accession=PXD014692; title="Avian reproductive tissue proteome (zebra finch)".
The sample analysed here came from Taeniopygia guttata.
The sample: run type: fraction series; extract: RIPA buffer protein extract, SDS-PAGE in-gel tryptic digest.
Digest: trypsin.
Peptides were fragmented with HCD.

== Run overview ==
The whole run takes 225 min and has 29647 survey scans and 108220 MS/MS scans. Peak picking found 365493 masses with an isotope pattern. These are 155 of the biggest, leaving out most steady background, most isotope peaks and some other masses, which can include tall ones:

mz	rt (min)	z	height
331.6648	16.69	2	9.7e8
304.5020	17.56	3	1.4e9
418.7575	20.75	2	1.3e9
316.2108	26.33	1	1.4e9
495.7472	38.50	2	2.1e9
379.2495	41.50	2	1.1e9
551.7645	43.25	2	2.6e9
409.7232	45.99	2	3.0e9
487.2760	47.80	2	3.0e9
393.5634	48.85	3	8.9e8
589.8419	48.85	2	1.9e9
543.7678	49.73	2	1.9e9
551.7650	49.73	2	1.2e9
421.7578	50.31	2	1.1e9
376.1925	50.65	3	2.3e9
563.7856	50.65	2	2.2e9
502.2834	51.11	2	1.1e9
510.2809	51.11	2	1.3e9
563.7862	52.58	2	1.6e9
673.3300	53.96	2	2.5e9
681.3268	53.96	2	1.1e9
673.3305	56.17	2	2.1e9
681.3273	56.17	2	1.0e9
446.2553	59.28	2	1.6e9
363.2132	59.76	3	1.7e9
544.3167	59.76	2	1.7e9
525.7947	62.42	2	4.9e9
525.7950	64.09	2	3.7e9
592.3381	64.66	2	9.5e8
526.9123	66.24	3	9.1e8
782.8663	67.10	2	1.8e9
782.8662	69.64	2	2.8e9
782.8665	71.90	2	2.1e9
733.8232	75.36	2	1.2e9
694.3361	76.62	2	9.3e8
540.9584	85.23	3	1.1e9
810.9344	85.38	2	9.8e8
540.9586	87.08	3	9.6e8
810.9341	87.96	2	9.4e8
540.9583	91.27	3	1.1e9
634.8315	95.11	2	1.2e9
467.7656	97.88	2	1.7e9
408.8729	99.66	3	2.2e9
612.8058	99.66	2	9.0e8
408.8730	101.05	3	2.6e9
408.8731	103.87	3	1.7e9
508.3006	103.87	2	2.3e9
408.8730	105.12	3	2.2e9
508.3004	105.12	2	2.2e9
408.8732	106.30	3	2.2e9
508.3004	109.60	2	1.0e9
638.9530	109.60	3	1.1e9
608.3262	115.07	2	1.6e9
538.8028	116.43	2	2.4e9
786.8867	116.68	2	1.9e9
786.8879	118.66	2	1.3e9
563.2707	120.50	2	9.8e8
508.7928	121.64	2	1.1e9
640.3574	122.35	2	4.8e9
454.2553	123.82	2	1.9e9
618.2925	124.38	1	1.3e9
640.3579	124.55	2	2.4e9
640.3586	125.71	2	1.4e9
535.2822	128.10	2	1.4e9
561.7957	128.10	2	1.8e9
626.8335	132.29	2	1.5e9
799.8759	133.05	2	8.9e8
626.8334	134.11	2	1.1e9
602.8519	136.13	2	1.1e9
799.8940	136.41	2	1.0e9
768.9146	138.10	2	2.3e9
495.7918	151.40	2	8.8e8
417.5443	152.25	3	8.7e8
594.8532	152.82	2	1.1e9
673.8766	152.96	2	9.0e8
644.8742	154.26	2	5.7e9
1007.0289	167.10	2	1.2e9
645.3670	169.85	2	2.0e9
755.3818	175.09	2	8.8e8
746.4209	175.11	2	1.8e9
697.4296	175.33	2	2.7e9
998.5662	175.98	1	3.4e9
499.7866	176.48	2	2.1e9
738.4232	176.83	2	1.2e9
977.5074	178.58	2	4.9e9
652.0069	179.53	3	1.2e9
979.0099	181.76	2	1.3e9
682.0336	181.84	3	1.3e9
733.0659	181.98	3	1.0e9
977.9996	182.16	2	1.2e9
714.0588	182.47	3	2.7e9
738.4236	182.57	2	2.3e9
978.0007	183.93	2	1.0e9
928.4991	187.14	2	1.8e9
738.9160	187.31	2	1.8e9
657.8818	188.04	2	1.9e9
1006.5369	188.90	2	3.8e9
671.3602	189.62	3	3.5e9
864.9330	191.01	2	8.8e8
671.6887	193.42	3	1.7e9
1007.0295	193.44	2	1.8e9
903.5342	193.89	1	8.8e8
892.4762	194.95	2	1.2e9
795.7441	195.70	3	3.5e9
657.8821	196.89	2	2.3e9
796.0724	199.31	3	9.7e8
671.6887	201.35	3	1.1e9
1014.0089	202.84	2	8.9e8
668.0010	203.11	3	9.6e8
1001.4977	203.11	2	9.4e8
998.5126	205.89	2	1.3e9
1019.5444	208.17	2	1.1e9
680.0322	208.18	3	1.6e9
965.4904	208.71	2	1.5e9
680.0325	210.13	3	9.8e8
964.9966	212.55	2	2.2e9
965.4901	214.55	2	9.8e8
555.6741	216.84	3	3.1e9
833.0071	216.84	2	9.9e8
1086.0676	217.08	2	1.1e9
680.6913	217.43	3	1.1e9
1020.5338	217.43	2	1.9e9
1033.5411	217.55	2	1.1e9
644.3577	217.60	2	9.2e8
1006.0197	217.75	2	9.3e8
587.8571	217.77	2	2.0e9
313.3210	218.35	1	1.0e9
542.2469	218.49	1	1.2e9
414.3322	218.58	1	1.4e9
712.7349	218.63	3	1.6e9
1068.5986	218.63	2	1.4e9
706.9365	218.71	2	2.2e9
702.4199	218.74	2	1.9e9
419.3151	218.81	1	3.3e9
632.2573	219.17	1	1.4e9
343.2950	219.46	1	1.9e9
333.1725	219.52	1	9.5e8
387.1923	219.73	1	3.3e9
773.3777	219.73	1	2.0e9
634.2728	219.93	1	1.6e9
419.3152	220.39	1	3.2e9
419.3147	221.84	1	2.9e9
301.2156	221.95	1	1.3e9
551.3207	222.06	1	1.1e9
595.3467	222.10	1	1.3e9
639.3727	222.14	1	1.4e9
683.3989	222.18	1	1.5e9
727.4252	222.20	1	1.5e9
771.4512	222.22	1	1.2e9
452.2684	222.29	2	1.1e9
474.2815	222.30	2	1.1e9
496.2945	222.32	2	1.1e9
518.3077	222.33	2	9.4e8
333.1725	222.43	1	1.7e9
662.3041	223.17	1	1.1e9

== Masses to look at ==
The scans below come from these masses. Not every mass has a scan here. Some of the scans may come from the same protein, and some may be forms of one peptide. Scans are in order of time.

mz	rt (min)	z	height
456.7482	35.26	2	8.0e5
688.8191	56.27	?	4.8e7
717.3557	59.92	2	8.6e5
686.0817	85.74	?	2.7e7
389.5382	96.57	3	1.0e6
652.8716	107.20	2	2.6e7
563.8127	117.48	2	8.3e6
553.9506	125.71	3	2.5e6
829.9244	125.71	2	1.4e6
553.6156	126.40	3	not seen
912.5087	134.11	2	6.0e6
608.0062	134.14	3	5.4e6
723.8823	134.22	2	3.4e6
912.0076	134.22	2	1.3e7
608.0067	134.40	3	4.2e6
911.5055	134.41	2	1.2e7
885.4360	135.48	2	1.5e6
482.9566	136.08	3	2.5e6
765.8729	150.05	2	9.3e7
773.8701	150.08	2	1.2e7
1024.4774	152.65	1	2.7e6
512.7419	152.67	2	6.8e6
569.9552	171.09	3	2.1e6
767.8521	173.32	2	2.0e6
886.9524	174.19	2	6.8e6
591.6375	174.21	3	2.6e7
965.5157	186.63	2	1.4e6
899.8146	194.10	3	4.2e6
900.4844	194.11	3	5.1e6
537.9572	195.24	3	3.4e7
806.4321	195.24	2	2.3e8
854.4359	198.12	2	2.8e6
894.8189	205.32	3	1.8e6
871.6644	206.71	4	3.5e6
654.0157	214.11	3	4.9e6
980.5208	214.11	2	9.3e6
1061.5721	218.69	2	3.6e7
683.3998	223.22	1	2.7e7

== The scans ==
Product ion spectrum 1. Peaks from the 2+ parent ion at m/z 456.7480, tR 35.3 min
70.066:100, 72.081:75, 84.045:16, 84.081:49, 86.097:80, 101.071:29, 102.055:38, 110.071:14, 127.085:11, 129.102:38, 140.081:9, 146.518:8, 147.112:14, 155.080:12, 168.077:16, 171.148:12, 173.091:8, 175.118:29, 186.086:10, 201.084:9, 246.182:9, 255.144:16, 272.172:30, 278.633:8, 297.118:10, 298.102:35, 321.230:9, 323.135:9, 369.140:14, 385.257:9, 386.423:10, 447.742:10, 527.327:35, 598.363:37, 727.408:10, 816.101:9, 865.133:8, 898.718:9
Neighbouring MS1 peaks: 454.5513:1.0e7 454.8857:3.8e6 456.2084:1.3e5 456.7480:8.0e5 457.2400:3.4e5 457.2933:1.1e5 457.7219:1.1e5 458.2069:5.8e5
Assignment: QGEAAALPR [very strong]
Annotation:
70.066  imm(P)
84.045  imm(E-H2O)
86.097  imm(L/I)
101.071  a1+
102.055  imm(E)
168.077  b2-H2O+
173.091  EA-CO internal
175.118  y1+
186.086  b2+
201.084  EA internal
255.144  y2-NH3+
272.172  y2+
297.118  b3-H2O+
298.102  b3-NH3+
369.140  b4-NH3+
385.257  y3+
447.742  precursor-H2O++
527.327  y5+
598.363  y6+
727.408  y7+

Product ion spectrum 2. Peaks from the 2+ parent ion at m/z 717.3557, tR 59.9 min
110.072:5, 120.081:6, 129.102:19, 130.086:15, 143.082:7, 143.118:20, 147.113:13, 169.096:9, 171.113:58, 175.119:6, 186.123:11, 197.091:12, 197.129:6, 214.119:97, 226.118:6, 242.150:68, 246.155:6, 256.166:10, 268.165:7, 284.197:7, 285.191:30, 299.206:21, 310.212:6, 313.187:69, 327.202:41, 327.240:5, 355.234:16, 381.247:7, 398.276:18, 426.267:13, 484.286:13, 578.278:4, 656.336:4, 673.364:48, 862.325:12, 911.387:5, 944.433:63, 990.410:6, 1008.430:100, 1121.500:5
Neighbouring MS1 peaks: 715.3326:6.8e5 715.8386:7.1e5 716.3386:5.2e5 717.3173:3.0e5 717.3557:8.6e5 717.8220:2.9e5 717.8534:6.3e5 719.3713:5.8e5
Assignment: VAAALPGM(ox)ESTQDK [strong]
Annotation:
129.102  y1-H2O+
130.086  y1-NH3+
143.082  AA internal
143.118  a2+
147.113  y1+
171.113  b2+
214.119  AAA internal
242.150  b3+
256.166  AAL internal
268.165  LPG internal
285.191  a4+
313.187  b4+
327.202  AAAL internal
398.276  a5+
426.267  b5+
578.278  y5+
944.433  y9-CH4SO+
1008.430  y9+

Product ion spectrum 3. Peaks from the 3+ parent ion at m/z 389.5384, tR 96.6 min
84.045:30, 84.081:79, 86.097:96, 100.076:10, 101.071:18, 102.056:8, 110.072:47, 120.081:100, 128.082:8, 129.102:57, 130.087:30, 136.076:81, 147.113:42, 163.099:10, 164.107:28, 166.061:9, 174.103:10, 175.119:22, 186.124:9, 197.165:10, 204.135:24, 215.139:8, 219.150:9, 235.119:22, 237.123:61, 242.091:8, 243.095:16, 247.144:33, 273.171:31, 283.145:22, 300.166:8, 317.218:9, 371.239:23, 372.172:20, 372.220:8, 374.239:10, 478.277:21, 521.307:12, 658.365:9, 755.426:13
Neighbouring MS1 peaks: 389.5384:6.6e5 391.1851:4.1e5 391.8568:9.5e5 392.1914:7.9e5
Assignment: TYFPHFGLGK [moderate]
Annotation:
84.081  imm(K-NH3)
86.097  imm(L/I)
110.072  imm(H)
120.081  imm(F)
129.102  y1-H2O+
130.087  y1-NH3+
136.076  imm(Y)
147.113  y1+
186.124  y2-H2O+
204.135  y2+
235.119  PH internal
237.123  a2+
317.218  y3+
374.239  y4+
521.307  y5+
658.365  y6+
755.426  y7+

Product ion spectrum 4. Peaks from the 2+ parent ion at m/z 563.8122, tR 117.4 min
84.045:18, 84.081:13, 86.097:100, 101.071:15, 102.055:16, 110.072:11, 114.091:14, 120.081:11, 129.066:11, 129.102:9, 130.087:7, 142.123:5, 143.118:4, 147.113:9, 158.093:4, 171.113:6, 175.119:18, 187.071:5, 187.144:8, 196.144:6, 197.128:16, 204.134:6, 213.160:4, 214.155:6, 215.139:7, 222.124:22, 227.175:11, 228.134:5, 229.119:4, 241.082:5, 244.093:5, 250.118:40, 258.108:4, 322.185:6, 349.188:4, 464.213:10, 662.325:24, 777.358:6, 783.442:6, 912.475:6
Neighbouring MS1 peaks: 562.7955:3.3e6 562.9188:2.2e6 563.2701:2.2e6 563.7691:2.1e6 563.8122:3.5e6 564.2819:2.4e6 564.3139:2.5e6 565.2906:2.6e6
Assignment: LTEFFTQIK [strong]
Annotation:
84.045  imm(E-H2O)
84.081  imm(K-NH3)
86.097  imm(L/I)
101.071  imm(Q)
102.055  imm(E)
120.081  imm(F)
129.102  y1-H2O+
130.087  y1-NH3+
147.113  y1+
187.144  a2+
197.128  b2-H2O+
215.139  b2+
783.442  y6+
912.475  y7+

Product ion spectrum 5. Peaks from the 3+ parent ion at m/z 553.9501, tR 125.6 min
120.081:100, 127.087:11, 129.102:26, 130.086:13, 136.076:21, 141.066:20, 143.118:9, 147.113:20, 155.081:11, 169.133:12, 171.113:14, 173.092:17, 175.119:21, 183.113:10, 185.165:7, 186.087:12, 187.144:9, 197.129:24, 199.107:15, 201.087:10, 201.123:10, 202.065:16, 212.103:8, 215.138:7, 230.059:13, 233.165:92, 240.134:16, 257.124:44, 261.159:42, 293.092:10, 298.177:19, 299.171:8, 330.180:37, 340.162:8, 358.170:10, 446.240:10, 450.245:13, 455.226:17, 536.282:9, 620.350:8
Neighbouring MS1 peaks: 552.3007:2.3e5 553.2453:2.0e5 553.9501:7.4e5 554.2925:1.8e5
Assignment: KFYGPEGPYGIFAGR isolated at M+1 [weak]
Annotation:
120.081  imm(F)
136.076  imm(Y)
175.119  y1+
450.245  y4+
620.350  y6+

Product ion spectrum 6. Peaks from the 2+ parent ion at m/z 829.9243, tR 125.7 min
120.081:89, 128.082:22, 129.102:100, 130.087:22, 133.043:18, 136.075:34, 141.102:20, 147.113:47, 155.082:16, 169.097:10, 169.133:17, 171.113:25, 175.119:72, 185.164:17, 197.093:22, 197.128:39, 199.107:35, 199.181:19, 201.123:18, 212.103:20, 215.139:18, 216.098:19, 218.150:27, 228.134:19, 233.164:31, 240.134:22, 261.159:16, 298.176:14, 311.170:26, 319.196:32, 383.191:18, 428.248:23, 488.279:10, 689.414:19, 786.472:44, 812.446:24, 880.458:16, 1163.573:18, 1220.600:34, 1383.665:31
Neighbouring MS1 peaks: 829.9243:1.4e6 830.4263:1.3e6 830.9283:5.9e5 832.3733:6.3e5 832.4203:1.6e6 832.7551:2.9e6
Assignment: KFYGPEGPYGIFAGR [strong]
Annotation:
120.081  imm(F)
136.075  imm(Y)
175.119  y1+
880.458  y8+
1163.573  y11+
1220.600  y12+
1383.665  y13+

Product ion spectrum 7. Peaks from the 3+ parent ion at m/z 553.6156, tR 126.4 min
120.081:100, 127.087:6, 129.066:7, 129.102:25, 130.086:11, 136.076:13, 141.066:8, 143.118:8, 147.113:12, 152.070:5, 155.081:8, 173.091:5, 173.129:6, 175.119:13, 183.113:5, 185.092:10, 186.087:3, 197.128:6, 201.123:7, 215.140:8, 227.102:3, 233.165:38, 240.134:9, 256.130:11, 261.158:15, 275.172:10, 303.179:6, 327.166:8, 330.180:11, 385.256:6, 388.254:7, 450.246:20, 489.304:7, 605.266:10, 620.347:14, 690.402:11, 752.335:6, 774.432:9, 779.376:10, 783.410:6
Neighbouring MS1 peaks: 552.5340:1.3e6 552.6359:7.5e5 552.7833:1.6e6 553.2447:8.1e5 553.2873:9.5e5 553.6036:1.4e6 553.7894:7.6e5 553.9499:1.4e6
Assignment: KFYGPEGPYGIFAGR [strong]
Annotation:
120.081  imm(F)
136.076  imm(Y)
175.119  y1+
303.179  y3+
450.246  y4+
620.347  y6+
779.376  b7+
783.410  y7+

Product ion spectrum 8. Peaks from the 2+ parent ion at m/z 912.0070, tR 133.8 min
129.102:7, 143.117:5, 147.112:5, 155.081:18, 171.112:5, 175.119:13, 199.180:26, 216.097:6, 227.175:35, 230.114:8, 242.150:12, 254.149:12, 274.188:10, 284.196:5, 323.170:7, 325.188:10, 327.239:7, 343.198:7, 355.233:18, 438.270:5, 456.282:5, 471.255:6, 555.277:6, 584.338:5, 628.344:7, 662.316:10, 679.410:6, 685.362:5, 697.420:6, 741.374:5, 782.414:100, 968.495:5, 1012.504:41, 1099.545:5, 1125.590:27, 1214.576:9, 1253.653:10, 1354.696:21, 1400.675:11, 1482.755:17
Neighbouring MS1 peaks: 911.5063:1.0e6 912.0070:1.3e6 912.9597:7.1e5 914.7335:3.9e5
Assignment: LLIGATQLTEPGPGAEVR isolated at M+1 [very strong]
Annotation:
143.117  IG-CO internal
155.081  PG internal
171.112  IG internal
175.119  y1+
199.180  a2+
227.175  b2+
230.114  TQ internal
242.150  QL internal
274.188  y2+
284.196  LIG internal
325.188  TQL-H2O internal
343.198  TQL internal
355.233  LIGA internal
628.344  y6+
679.410  b7-H2O+
685.362  y7+
697.420  b7+
782.414  y8+
1012.504  y10+
1125.590  y11+
1253.653  y12+
1354.696  y13+
1482.755  y15+

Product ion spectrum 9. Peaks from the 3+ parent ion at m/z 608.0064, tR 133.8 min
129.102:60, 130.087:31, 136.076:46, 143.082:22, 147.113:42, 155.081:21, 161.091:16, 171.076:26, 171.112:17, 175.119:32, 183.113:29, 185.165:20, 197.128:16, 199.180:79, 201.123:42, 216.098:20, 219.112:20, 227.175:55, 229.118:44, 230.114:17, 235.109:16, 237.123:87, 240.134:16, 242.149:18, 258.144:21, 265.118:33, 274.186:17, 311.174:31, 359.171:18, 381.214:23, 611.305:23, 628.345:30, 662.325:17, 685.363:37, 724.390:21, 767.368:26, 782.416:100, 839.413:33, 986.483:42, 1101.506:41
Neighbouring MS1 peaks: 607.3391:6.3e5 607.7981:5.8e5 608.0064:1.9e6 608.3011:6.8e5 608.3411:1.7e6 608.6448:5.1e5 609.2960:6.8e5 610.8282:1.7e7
Assignment: LLIGATQLTEPGPGAEVR [strong]
Annotation:
175.119  y1+
199.180  a2+
227.175  b2+
230.114  GAT internal
242.149  IGA internal
274.186  y2+
628.345  y6+
685.363  y7+
782.416  y8+
Another precursor seems to contribute: IDFDLTEYAK (2+, m/z 607.80): y1+ 147.113, b2+ 229.118, y3+ 381.214, y5+ 611.305, y6+ 724.390, y7+ 839.413, y8+ 986.483, y9+ 1101.506

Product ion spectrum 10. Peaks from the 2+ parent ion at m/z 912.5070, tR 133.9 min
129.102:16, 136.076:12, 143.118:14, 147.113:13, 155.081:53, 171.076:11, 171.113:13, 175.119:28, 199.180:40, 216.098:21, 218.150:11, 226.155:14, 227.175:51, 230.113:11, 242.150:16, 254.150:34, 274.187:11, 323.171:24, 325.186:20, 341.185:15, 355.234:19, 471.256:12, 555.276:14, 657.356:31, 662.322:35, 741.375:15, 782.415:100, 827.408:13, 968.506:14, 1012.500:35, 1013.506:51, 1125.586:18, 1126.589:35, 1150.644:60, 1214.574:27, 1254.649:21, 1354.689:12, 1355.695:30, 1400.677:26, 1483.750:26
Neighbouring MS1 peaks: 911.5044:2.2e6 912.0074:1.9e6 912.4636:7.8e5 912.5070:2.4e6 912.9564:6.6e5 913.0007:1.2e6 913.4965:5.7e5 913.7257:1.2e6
Assignment: LLIGATQ(deam)LTEPGPGAEVR isolated at M+1 [weak]; or LLIGATQLTEPGPGAEVR isolated at M+2 [very weak]
The extra dalton could be deamidation or an isotope peak.
Annotation (first sequence):
175.119  y1+
199.180  a2+
227.175  b2+
230.113  GAT internal
242.150  IGA internal
274.187  y2+
355.234  LIGA internal
782.415  y8+
1012.500  y10+
1013.506  y10+ isotope
1125.586  y11+
1126.589  y11+ isotope
1254.649  y12+
1355.695  y13+
1483.750  y15+

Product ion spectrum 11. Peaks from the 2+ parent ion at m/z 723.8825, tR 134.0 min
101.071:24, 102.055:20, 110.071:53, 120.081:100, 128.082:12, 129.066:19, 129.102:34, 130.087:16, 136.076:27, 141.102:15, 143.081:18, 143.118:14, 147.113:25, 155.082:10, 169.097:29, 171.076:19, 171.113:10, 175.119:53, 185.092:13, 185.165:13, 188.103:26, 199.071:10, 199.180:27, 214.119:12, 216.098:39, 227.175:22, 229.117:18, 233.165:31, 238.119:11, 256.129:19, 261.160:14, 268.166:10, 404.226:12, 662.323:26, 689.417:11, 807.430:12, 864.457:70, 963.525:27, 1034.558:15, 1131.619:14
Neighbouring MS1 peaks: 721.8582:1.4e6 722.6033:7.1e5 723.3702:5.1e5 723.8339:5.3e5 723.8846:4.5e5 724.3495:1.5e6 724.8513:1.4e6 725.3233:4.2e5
Assignment: LDSPAVGSFVLADR [very strong]
Annotation:
120.081  imm(F)
175.119  y1+
229.117  b2+
238.119  SPA-H2O internal
256.129  SPA internal
268.166  PAV internal
404.226  y7++
807.430  y7+
864.457  y8+
963.525  y9+
1034.558  y10+
1131.619  y11+

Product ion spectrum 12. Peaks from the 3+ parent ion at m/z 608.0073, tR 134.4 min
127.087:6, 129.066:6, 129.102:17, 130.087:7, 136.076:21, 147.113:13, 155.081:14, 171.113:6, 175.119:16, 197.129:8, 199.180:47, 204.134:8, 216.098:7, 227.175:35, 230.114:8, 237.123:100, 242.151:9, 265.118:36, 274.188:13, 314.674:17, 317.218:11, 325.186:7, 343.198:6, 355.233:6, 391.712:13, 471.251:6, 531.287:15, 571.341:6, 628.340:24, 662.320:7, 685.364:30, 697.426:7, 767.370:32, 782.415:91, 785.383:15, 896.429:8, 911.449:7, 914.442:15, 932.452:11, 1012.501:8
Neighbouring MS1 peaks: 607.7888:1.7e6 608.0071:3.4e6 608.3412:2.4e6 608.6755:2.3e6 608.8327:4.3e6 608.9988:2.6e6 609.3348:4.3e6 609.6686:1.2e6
Same precursor as scan 9. Recurring here: that scan's b2+, y1+, y2+, y6+, y7+ and y8+.
Assignment: LLIGATQLTEPGPGAEVR [very strong]
Annotation:
127.087  PG-CO internal
129.066  GA internal
155.081  PG internal
171.113  IG internal
175.119  y1+
199.180  a2+
227.175  b2+
230.114  TQ internal
242.151  QL internal
274.188  y2+
314.674  y6++
325.186  TQL-H2O internal
343.198  TQL internal
355.233  LIGA internal
391.712  y8++
531.287  y5+
628.340  y6+
685.364  y7+
697.426  b7+
782.415  y8+
911.449  y9+
1012.501  y10+

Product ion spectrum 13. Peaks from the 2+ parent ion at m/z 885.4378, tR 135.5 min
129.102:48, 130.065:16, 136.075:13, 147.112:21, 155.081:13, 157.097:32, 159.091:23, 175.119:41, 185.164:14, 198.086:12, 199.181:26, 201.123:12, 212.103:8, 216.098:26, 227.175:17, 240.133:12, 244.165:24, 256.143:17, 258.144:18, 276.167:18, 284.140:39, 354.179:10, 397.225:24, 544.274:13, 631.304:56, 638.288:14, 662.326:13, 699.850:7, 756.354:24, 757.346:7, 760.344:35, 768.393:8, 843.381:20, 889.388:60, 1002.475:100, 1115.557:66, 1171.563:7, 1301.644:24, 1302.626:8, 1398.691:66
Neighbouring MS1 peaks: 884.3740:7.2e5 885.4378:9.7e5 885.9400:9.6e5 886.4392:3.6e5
Assignment: GVTNPWLLEEPEETR [very strong]
Annotation:
129.102  a2+
157.097  b2+
159.091  imm(W)
175.119  y1+
198.086  TN-H2O internal
199.181  LL-CO internal
201.123  VT internal
212.103  NP internal
216.098  TN internal
227.175  LL internal
240.133  b3-H2O+
256.143  PW-CO internal
258.144  b3+
276.167  y2+
284.140  PW internal
354.179  b4-H2O+
397.225  PWL internal
631.304  y5+
638.288  b6-NH3+
699.850  y11++
760.344  y6+
768.393  PWLLEE internal
889.388  y7+
1002.475  y8+
1115.557  y9+
1301.644  y10+
1398.691  y11+

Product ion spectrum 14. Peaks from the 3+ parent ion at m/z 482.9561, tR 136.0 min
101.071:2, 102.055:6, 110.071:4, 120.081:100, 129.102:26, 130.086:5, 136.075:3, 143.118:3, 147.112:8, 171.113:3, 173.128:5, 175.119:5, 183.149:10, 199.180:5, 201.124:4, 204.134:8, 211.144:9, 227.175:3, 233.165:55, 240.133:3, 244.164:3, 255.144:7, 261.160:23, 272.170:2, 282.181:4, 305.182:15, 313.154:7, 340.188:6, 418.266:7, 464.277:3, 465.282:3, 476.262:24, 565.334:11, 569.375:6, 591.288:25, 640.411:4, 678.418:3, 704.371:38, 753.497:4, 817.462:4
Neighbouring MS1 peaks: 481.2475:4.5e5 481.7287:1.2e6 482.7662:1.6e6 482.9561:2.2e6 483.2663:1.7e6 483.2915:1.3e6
Assignment: KIPLETSLFITGK [very strong]
Annotation:
102.055  imm(E)
120.081  imm(F)
129.102  y1-H2O+
130.086  y1-NH3+
147.112  y1+
201.124  y4-NH3++
204.134  y2+
282.181  b5-H2O++
305.182  y3+
340.188  PLE internal
418.266  y4+
565.334  y5+
678.418  y6+

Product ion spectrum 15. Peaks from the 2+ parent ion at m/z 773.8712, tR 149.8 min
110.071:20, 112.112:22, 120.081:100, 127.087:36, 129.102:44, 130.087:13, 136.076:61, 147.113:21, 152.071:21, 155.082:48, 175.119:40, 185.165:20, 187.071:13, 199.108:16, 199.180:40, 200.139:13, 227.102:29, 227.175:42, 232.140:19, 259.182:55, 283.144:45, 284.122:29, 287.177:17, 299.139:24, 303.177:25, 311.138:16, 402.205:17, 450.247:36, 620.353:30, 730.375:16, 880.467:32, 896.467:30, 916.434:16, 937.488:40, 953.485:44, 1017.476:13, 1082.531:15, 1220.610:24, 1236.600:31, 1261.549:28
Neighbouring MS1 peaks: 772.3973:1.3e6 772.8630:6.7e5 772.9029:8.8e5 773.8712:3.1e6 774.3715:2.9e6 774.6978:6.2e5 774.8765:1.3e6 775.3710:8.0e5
Relative to scan 7, the neutral mass is about 112.10 Da lighter. The peaks in common include scan 7's y1+, y3+, y4+ and y6+.
Assignment: FYGPEGP(ox)YGIFAGR [moderate]; or FYGP(ox)EGPYGIFAGR [very weak]
The fragments leave the site open.
Annotation (first sequence):
120.081  imm(F)
127.087  GP-CO internal
136.076  imm(Y)
155.082  GP internal
175.119  y1+
187.071  EG internal
199.108  PE-CO internal
227.102  PE internal
232.140  y2+
283.144  a2+
284.122  GPE internal
303.177  y3+
311.138  b2+
450.247  y4+
620.353  y6+
896.467  y8+
953.485  y9+
1082.531  y10+
1236.600  y12+

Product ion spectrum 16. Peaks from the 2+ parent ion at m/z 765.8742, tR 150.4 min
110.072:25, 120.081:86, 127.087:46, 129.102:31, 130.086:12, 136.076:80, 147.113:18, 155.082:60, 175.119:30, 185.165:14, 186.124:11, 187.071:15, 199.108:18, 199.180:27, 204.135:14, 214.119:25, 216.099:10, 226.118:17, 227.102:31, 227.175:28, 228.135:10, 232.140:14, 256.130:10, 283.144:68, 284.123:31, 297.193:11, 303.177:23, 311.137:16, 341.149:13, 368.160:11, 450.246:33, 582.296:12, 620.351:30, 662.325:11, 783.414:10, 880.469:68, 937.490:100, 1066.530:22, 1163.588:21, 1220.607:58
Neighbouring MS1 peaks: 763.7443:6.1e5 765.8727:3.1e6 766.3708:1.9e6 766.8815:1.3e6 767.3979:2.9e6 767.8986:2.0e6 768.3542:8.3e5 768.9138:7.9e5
Compared with scan 7, this peptide measures about 128.09 Da lighter. Recurring here: scan 7's y1+, y3+, y4+, y6+ and y7+.
Assignment: FYGPEGPYGIFAGR [very strong]
Annotation:
120.081  imm(F)
127.087  GP-CO internal
136.076  imm(Y)
155.082  GP internal
175.119  y1+
187.071  EG internal
199.108  PE-CO internal
227.102  PE internal
232.140  y2+
283.144  a2+
284.123  GPE internal
303.177  y3+
311.137  b2+
368.160  b3+
450.246  y4+
582.296  y11++
620.351  y6+
783.414  y7+
880.469  y8+
937.490  y9+
1066.530  y10+
1163.588  y11+
1220.607  y12+

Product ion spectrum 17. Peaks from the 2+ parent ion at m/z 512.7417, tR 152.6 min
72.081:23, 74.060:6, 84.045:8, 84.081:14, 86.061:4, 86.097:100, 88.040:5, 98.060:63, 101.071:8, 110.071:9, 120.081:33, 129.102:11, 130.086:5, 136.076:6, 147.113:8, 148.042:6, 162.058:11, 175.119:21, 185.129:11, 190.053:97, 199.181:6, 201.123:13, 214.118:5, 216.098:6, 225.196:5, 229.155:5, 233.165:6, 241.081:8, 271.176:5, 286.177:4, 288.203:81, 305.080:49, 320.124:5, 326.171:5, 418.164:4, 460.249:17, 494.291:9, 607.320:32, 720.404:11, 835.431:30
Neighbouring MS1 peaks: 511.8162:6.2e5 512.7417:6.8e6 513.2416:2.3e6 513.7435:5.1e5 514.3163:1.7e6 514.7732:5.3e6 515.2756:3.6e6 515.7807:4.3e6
Assignment: (ac)-M(ox)DLFGDLR [very strong]
Annotation:
86.097  imm(L/I)
88.040  imm(D)
120.081  imm(F)
162.058  a1+
175.119  y1+
190.053  b1+
241.081  b2-CH4SO+
271.176  y2-NH3+
288.203  y2+
305.080  b2+
320.124  FGD internal
418.164  b3+
460.249  y4+
607.320  y5+
720.404  y6+
835.431  y7+

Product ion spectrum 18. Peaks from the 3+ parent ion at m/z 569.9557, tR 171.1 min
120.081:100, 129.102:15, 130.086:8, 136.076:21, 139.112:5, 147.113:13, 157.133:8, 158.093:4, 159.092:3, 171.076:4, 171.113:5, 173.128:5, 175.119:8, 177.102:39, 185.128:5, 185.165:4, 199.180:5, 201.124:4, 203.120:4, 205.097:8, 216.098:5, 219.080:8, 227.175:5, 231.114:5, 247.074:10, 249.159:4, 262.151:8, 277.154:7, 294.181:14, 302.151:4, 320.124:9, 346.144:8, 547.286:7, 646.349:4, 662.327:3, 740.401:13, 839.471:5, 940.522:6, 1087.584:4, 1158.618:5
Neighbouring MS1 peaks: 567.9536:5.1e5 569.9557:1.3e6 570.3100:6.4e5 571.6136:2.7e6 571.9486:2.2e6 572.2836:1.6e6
Assignment: GFDMVAFTVSLQQHK [very strong]
Annotation:
120.081  imm(F)
129.102  y1-H2O+
130.086  y1-NH3+
147.113  y1+
171.113  VA internal
173.128  TV-CO internal
177.102  a2+
201.124  TV internal
203.120  MV-CO internal
205.097  b2+
219.080  DM-CO internal
231.114  MV internal
247.074  DM internal
302.151  MVA internal
320.124  b3+
346.144  DMV internal
740.401  y6+
839.471  y7+
940.522  y8+
1087.584  y9+
1158.618  y10+

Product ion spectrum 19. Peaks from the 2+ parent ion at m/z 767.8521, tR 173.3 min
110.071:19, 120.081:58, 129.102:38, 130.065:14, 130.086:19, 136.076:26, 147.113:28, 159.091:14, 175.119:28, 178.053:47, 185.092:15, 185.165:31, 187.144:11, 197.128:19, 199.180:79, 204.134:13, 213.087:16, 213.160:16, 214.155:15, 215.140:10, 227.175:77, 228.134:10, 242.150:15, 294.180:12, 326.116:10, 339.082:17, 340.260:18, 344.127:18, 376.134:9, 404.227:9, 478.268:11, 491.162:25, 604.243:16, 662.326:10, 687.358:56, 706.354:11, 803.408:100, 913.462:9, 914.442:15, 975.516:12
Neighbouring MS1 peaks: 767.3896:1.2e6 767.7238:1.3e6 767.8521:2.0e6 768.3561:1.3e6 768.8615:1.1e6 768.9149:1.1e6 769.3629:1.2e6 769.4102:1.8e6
Assignment: DPMM(ox)LQPPEWFK [strong]
Annotation:
120.081  imm(F)
129.102  y1-H2O+
130.086  y1-NH3+
147.113  y1+
159.091  imm(W)
185.092  a2+
213.087  b2+
294.180  y2+
326.116  b3-H2O+
344.127  b3+
376.134  PMM(ox) internal
491.162  b4+
604.243  b5+
706.354  y5+
803.408  y6+
913.462  y7-H2O+
914.442  y7-NH3+

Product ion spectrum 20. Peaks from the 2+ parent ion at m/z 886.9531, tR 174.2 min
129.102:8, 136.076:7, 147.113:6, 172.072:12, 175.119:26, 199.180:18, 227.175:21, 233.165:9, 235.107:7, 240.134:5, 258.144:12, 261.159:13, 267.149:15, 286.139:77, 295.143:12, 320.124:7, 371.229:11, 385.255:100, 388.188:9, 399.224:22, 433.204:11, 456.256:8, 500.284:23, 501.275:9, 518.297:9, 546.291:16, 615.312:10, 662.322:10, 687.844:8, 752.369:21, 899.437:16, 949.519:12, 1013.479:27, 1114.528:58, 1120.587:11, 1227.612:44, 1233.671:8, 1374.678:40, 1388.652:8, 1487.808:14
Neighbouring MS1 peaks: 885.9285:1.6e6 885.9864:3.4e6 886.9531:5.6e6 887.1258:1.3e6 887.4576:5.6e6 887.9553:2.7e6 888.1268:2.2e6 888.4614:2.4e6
Assignment: GDLLFLTNFHDDPIR [very strong]
Annotation:
175.119  y1+
199.180  LL-CO internal
227.175  LL internal
233.165  LF-CO internal
258.144  a3+
261.159  LF internal
286.139  b3+
371.229  a4+
385.255  y3+
399.224  b4+
500.284  y4+
518.297  a5+
546.291  b5+
615.312  y5+
687.844  y11++
752.369  y6+
899.437  y7+
1013.479  y8+
1114.528  y9+
1227.612  y10+
1374.678  y11+
1388.652  b12+

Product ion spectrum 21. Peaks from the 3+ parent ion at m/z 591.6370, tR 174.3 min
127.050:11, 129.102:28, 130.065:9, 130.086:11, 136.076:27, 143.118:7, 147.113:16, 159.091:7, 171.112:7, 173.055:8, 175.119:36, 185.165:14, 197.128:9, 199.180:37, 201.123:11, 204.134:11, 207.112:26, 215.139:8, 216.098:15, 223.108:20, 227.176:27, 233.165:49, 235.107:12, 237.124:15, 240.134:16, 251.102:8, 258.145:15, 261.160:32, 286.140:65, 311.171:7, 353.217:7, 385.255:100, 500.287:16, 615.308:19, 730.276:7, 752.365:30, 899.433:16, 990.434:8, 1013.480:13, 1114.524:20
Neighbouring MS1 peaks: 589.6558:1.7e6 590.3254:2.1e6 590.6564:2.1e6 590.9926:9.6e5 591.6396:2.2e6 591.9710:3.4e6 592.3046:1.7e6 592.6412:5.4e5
The same neutral mass as scan 20, in a different charge state and at about the same time. The peaks in common include scan 20's y1+, y3+, y4+, y5+, y6+, y7+, y8+ and y9+.
Assignment: GDLLFLTNFHDDPIR [very strong]
Annotation:
173.055  b2+
175.119  y1+
197.128  LT-H2O internal
199.180  LL-CO internal
215.139  LT internal
216.098  TN internal
227.176  LL internal
233.165  LF-CO internal
258.145  a3+
261.160  LF internal
286.140  b3+
385.255  y3+
500.287  y4+
615.308  y5+
752.365  y6+
899.433  y7+
1013.480  y8+
1114.524  y9+

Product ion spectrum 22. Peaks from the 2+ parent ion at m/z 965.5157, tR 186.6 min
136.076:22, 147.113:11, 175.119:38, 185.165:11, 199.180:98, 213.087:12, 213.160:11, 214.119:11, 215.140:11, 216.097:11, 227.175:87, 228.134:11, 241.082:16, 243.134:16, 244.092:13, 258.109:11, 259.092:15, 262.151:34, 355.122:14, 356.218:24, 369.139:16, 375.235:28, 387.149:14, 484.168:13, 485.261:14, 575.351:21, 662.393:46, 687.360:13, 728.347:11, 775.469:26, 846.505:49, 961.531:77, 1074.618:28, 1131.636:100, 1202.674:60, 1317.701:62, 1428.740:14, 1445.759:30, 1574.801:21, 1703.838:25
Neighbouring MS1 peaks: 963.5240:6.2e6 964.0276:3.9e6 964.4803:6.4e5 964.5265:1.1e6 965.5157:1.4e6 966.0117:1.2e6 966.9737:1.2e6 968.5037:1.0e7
Assignment: IIEEQDAGLDALSSIISR [strong]
Annotation:
175.119  y1+
199.180  a2+
215.140  IE-CO internal
216.097  QD-CO internal
227.175  b2+
241.082  EE-H2O internal
243.134  IE internal
244.092  QD internal
258.109  EQ internal
259.092  EE internal
262.151  y2+
356.218  b3+
369.139  EEQ-H2O internal
375.235  y3+
387.149  EEQ internal
485.261  b4+
575.351  y5+
728.347  b6+
775.469  y7+
846.505  y8+
961.531  y9+
1074.618  y10+
1131.636  y11+
1202.674  y12+
1317.701  y13+
1428.740  y14-NH3+
1445.759  y14+
1574.801  y15+
1703.838  y16+

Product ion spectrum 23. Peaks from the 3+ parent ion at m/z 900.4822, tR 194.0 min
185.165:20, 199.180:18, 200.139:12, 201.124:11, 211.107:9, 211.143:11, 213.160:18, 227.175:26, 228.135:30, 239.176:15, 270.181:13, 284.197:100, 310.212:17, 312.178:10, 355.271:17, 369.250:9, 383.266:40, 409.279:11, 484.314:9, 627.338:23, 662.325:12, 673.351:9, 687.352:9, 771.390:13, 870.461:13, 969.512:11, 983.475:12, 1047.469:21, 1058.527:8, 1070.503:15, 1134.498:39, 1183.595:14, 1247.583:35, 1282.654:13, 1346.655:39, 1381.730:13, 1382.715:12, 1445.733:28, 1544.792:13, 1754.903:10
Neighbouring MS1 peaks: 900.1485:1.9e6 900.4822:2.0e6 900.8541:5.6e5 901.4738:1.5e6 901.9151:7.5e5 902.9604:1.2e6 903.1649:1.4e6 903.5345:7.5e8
Assignment: GLIVVTGSESPIVVVLSGSM(ox)EPAFHR isolated at M+2 [strong]
Annotation:
185.165  IV-CO internal
199.180  LI-CO internal
201.124  VT internal
211.143  PI internal
213.160  IV internal
227.175  LI internal
284.197  b3+
310.212  PIV internal
312.178  y2+
355.271  a4+
383.266  b4+
409.279  PIVV internal
627.338  y5+
983.475  y9-CH4SO+
1047.469  y9+
1070.503  y10-CH4SO+
1134.498  y10+
1183.595  y11-CH4SO+
1247.583  y11+
1282.654  y12-CH4SO+
1346.655  y12+
1381.730  y13-CH4SO+
1445.733  y13+
1544.792  y14+

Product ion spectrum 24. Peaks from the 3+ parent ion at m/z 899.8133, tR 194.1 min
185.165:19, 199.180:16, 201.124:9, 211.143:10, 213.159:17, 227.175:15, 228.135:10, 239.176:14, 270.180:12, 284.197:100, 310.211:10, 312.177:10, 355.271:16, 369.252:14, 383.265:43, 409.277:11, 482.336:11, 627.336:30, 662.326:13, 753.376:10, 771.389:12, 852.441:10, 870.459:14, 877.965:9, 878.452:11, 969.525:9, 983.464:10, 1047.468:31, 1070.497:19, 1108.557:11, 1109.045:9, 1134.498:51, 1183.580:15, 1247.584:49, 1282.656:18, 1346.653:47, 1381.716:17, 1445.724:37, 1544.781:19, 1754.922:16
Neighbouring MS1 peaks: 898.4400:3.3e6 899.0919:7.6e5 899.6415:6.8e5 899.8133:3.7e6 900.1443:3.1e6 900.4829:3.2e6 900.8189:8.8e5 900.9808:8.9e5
Assignment: GLIVVTGSESPIVVVLSGSM(ox)EPAFHR [strong]
Annotation:
185.165  IV-CO internal
199.180  LI-CO internal
201.124  VT internal
211.143  PI internal
213.159  IV internal
227.175  LI internal
284.197  b3+
310.211  PIV internal
312.177  y2+
355.271  a4+
383.265  b4+
482.336  b5+
627.336  y5+
877.965  y16++
983.464  y9-CH4SO+
1047.468  y9+
1070.497  y10-CH4SO+
1108.557  y21++
1134.498  y10+
1183.580  y11-CH4SO+
1247.584  y11+
1282.656  y12-CH4SO+
1346.653  y12+
1381.716  y13-CH4SO+
1445.724  y13+
1544.781  y14+
1754.922  y16+

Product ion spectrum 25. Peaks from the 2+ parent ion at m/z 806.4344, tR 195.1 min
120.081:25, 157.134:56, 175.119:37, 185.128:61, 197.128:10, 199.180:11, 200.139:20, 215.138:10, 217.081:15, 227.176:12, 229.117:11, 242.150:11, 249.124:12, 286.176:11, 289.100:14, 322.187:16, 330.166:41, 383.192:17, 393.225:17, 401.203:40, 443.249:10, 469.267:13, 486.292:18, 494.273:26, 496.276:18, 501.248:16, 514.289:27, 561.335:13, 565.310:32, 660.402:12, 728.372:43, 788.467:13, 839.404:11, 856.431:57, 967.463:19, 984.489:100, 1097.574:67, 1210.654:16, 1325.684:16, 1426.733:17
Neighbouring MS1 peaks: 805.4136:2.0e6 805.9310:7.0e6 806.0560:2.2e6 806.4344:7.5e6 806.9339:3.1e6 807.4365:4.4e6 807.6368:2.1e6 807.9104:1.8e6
Assignment: ALTDLLQQYATAFR isolated at M+1 [very strong]
Annotation:
120.081  imm(F)
157.134  a2+
175.119  y1+
185.128  b2+
197.128  LT-H2O internal
199.180  LL-CO internal
215.138  LT internal
217.081  TD internal
227.176  LL internal
229.117  DL internal
242.150  LQ internal
286.176  b3+
322.187  y2+
330.166  LTD internal
383.192  b4-H2O+
393.225  y3+
401.203  b4+
443.249  LTDL internal
486.292  a5+
494.273  y4+
496.276  b5-H2O+
514.289  b5+
565.310  y5+
728.372  y6+
839.404  y7-NH3+
856.431  y7+
967.463  y8-NH3+
984.489  y8+
1097.574  y9+
1210.654  y10+
1325.684  y11+
1426.733  y12+

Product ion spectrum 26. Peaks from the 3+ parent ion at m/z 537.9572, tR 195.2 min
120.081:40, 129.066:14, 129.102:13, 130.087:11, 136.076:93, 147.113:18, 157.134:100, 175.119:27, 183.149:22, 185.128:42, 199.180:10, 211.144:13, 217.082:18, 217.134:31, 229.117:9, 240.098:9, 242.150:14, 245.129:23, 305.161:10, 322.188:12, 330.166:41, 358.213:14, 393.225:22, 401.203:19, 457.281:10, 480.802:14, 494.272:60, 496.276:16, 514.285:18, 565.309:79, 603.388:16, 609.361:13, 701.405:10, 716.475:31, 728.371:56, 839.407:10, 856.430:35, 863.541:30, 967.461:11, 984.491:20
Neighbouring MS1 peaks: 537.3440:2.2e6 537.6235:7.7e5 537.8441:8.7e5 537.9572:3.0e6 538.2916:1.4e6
Assignment: ALTDLLQQYATAFR isolated at M+1 [very strong]
Annotation:
120.081  imm(F)
136.076  imm(Y)
157.134  a2+
175.119  y1+
185.128  b2+
217.082  TD internal
229.117  DL internal
242.150  LQ internal
305.161  y2-NH3+
322.188  y2+
330.166  LTD internal
393.225  y3+
401.203  b4+
494.272  y4+
496.276  b5-H2O+
514.285  b5+
565.309  y5+
609.361  b6-H2O+
728.371  y6+
839.407  y7-NH3+
856.430  y7+
967.461  y8-NH3+
984.491  y8+

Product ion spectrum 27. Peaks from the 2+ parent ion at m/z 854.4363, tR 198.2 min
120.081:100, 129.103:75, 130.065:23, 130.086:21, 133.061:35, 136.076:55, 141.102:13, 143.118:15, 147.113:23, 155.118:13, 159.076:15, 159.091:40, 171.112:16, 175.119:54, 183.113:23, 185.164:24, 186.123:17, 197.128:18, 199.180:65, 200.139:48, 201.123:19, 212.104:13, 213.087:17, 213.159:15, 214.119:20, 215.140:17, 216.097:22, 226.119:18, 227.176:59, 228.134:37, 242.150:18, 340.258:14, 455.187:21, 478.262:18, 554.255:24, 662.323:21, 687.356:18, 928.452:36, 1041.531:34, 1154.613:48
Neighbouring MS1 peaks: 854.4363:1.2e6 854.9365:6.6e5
Assignment: DPQNVLITDFFGSVR [strong]
Annotation:
120.081  imm(F)
175.119  y1+
213.087  b2+
455.187  b4+
554.255  b5+
928.452  y8+
1041.531  y9+
1154.613  y10+

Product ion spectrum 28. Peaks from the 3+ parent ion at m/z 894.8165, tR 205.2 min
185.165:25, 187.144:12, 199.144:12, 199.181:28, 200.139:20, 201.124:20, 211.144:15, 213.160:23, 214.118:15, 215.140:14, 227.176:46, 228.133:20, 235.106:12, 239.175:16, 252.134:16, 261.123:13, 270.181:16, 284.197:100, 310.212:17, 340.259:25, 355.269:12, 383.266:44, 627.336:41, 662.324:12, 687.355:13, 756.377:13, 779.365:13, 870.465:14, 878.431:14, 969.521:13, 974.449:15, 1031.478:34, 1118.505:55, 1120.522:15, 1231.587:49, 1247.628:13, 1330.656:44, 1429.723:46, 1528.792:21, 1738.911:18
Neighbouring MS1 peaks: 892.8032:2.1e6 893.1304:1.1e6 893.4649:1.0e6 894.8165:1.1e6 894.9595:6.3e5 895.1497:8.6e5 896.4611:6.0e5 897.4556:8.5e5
Assignment: GLIVVTGSESPIVVVLSGSMEPAFHR isolated at M+1 [strong]
Annotation:
185.165  IV-CO internal
199.144  VV internal
199.181  LI-CO internal
201.124  VT internal
211.144  PI internal
213.160  IV internal
227.176  LI internal
284.197  b3+
310.212  PIV internal
355.269  a4+
383.266  b4+
627.336  y5+
756.377  y6+
974.449  y8+
1031.478  y9+
1118.505  y10+
1231.587  y11+
1330.656  y12+
1429.723  y13+
1528.792  y14+

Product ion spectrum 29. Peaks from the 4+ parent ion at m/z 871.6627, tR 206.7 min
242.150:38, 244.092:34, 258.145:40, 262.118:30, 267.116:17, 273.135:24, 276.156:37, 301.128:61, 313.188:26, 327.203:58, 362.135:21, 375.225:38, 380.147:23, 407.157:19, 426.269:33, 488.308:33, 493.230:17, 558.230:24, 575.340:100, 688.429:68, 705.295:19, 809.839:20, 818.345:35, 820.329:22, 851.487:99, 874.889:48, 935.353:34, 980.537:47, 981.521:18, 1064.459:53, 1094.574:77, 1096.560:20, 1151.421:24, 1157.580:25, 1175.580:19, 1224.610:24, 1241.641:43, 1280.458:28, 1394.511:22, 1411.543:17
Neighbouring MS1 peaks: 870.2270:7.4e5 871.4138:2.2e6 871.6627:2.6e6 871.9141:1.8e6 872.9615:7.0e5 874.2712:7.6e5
Assignment: HYQEFDDSEENKLIYTDIFNEYISLVEK isolated at M+2 [very strong]
Annotation:
244.092  EN internal
258.145  y2-H2O+
262.118  FN internal
273.135  a2+
276.156  y2+
301.128  b2+
362.135  YTD-H2O internal
375.225  y3+
380.147  YTD internal
407.157  NEY internal
488.308  y4+
493.230  IYTD internal
558.230  b4+
575.340  y5+
688.429  y6+
705.295  b5+
809.839  b13-NH3++
818.345  b13++
820.329  b6+
851.487  y7+
874.889  b14++
935.353  b7+
980.537  y8+
1064.459  b17++
1094.574  y9+
1151.421  b9+
1157.580  y19-NH3++
1224.610  y10-NH3+
1241.641  y10+
1280.458  b10+
1394.511  b11+

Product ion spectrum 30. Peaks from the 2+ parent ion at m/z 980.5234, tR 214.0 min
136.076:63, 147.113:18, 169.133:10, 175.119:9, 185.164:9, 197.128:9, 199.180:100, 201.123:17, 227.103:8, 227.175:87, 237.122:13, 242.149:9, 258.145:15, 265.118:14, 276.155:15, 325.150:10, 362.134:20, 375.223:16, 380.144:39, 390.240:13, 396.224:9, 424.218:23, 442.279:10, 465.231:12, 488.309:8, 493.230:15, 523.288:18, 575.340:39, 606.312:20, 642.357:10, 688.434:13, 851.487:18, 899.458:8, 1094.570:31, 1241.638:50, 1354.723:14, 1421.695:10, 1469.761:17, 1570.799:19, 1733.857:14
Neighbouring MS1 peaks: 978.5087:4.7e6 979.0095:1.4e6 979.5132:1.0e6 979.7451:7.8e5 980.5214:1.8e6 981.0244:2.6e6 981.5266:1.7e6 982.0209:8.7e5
Assignment: LIYTDIFNEYISLVEK [very strong]
Annotation:
136.076  imm(Y)
147.113  y1+
199.180  a2+
201.123  IS internal
227.175  b2+
237.122  YT-CO internal
258.145  y2-H2O+
265.118  YT internal
276.155  y2+
362.134  YTD-H2O internal
375.223  y3+
380.144  YTD internal
390.240  b3+
488.309  y4+
493.230  IYTD internal
575.340  y5+
606.312  b5+
851.487  y7+
1094.570  y9+
1241.638  y10+
1354.723  y11+
1469.761  y12+
1570.799  y13+
1733.857  y14+

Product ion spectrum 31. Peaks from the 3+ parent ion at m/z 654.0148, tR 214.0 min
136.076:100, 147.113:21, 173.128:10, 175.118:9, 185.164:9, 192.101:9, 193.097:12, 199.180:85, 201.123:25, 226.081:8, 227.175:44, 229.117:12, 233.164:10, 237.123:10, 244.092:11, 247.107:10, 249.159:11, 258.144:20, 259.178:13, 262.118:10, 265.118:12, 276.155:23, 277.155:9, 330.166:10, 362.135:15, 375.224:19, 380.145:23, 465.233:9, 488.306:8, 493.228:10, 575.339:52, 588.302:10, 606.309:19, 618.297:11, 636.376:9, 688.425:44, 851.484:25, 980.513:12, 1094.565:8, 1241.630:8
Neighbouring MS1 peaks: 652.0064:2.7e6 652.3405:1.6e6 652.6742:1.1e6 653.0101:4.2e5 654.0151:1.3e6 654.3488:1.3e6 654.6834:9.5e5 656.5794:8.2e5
The same neutral mass as scan 30, at another charge and at about the same time. The peaks in common include that scan's y1+, y2+, y3+, y4+, y5+, y7+, y9+ and y10+.
Assignment: LIYTDIFNEYISLVEK [very strong]
Annotation:
136.076  imm(Y)
147.113  y1+
173.128  IS-CO internal
199.180  a2+
201.123  IS internal
226.081  NE-H2O internal
227.175  b2+
229.117  DI internal
237.123  YT-CO internal
244.092  NE internal
247.107  YT-H2O internal
249.159  IY-CO internal
258.144  y2-H2O+
262.118  FN internal
265.118  YT internal
276.155  y2+
277.155  IY internal
330.166  TDI internal
362.135  YTD-H2O internal
375.224  y3+
380.145  YTD internal
488.306  y4+
493.228  IYTD internal
575.339  y5+
588.302  b5-H2O+
606.309  b5+
688.425  y6+
851.484  y7+
980.513  b8+
1094.565  y9+
1241.630  y10+

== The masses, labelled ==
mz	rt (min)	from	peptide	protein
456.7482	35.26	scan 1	QGEAAALPR	PGRMC2
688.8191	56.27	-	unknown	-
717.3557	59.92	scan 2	VAAALPGM(ox)ESTQDK	RAB6A
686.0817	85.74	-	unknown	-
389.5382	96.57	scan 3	TYFPHFGLGK (uncertain)	-
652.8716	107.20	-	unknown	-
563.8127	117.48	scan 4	LTEFFTQIK	Acrosin (A0A674GKM4)
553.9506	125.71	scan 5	KFYGPEGPYGIFAGR isolated at M+1 (uncertain)	PGRMC2, if the peptide is right
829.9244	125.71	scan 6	KFYGPEGPYGIFAGR	PGRMC2
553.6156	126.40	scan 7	KFYGPEGPYGIFAGR	PGRMC2
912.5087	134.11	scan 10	LLIGATQ(deam)LTEPGPGAEVR isolated at M+1 (uncertain)	Acrosin (A0A674GKM4)
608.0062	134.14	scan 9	LLIGATQLTEPGPGAEVR	Acrosin (A0A674GKM4)
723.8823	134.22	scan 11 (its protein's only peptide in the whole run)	LDSPAVGSFVLADR	FRRS1 (rests on one peptide)
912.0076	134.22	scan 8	LLIGATQLTEPGPGAEVR isolated at M+1	Acrosin (A0A674GKM4)
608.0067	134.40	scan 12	LLIGATQLTEPGPGAEVR	Acrosin (A0A674GKM4)
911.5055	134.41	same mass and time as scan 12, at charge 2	LLIGATQLTEPGPGAEVR	Acrosin (A0A674GKM4)
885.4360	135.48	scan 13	GVTNPWLLEEPEETR	STX8
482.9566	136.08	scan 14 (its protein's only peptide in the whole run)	KIPLETSLFITGK	NUB1 (rests on one peptide)
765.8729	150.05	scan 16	FYGPEGPYGIFAGR	PGRMC2
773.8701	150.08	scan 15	FYGPEGP(ox)YGIFAGR (uncertain)	PGRMC2, if the peptide is right
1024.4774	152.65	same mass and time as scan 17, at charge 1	(ac)-M(ox)DLFGDLR	SEC11C
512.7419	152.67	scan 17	(ac)-M(ox)DLFGDLR	SEC11C
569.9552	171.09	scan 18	GFDMVAFTVSLQQHK	ARL2BP
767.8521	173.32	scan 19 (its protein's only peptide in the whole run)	DPMM(ox)LQPPEWFK	TMEM97 (rests on one peptide)
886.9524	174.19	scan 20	GDLLFLTNFHDDPIR	SEC11C
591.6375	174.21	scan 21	GDLLFLTNFHDDPIR	SEC11C
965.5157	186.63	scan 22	IIEEQDAGLDALSSIISR	STX8
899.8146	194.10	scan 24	GLIVVTGSESPIVVVLSGSM(ox)EPAFHR	SEC11C
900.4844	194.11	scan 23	GLIVVTGSESPIVVVLSGSM(ox)EPAFHR isolated at M+2	SEC11C
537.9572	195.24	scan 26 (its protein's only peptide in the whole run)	ALTDLLQQYATAFR isolated at M+1	TMEM97 (rests on one peptide)
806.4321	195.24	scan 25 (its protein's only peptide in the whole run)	ALTDLLQQYATAFR isolated at M+1	TMEM97 (rests on one peptide)
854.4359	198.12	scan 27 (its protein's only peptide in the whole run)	DPQNVLITDFFGSVR	PIGK (rests on one peptide)
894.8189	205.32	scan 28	GLIVVTGSESPIVVVLSGSMEPAFHR isolated at M+1	SEC11C
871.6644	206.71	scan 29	HYQEFDDSEENKLIYTDIFNEYISLVEK isolated at M+2	ARL2BP
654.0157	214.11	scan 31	LIYTDIFNEYISLVEK	ARL2BP
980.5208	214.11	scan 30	LIYTDIFNEYISLVEK	ARL2BP
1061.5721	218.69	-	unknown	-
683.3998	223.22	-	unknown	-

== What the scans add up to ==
- Scans 1, 6, 7 and 16: 3 peptides of Progesterone receptor membrane component 2 (PGRMC2, H0YV47). These scans cover residues 59-67 and 105-119 of its 193 residues. Scans 5 and 15 may belong here too.
- Scans 4, 8, 9, 10 and 12: 2 peptides of Acrosin (LOC100230182, A0A674GKM4). These scans cover residues 100-117 and 467-475 of its 486 residues.
- Scans 13 and 22: 2 peptides of Syntaxin 8 (STX8, A0A674H8D4). These scans cover residues 119-133 and 147-164 of its 275 residues.
- Scans 17, 20, 21, 23, 24 and 28: 3 peptides of Signal peptidase complex catalytic subunit SEC11 (SEC11C, A0A674G6Y0). These scans cover residues 1-8 and 35-75 of its 173 residues.
- Scans 18, 29, 30 and 31: 3 peptides of ADP-ribosylation factor-like protein 2-binding protein (ARL2BP, H0Z492). These scans cover residues 62-89 and 101-115 of its 164 residues.
- Scans 19, 25 and 26: 2 peptides of Transmembrane protein 97 (TMEM97, A0A674H096). These scans cover residues 40-65 of its 171 residues.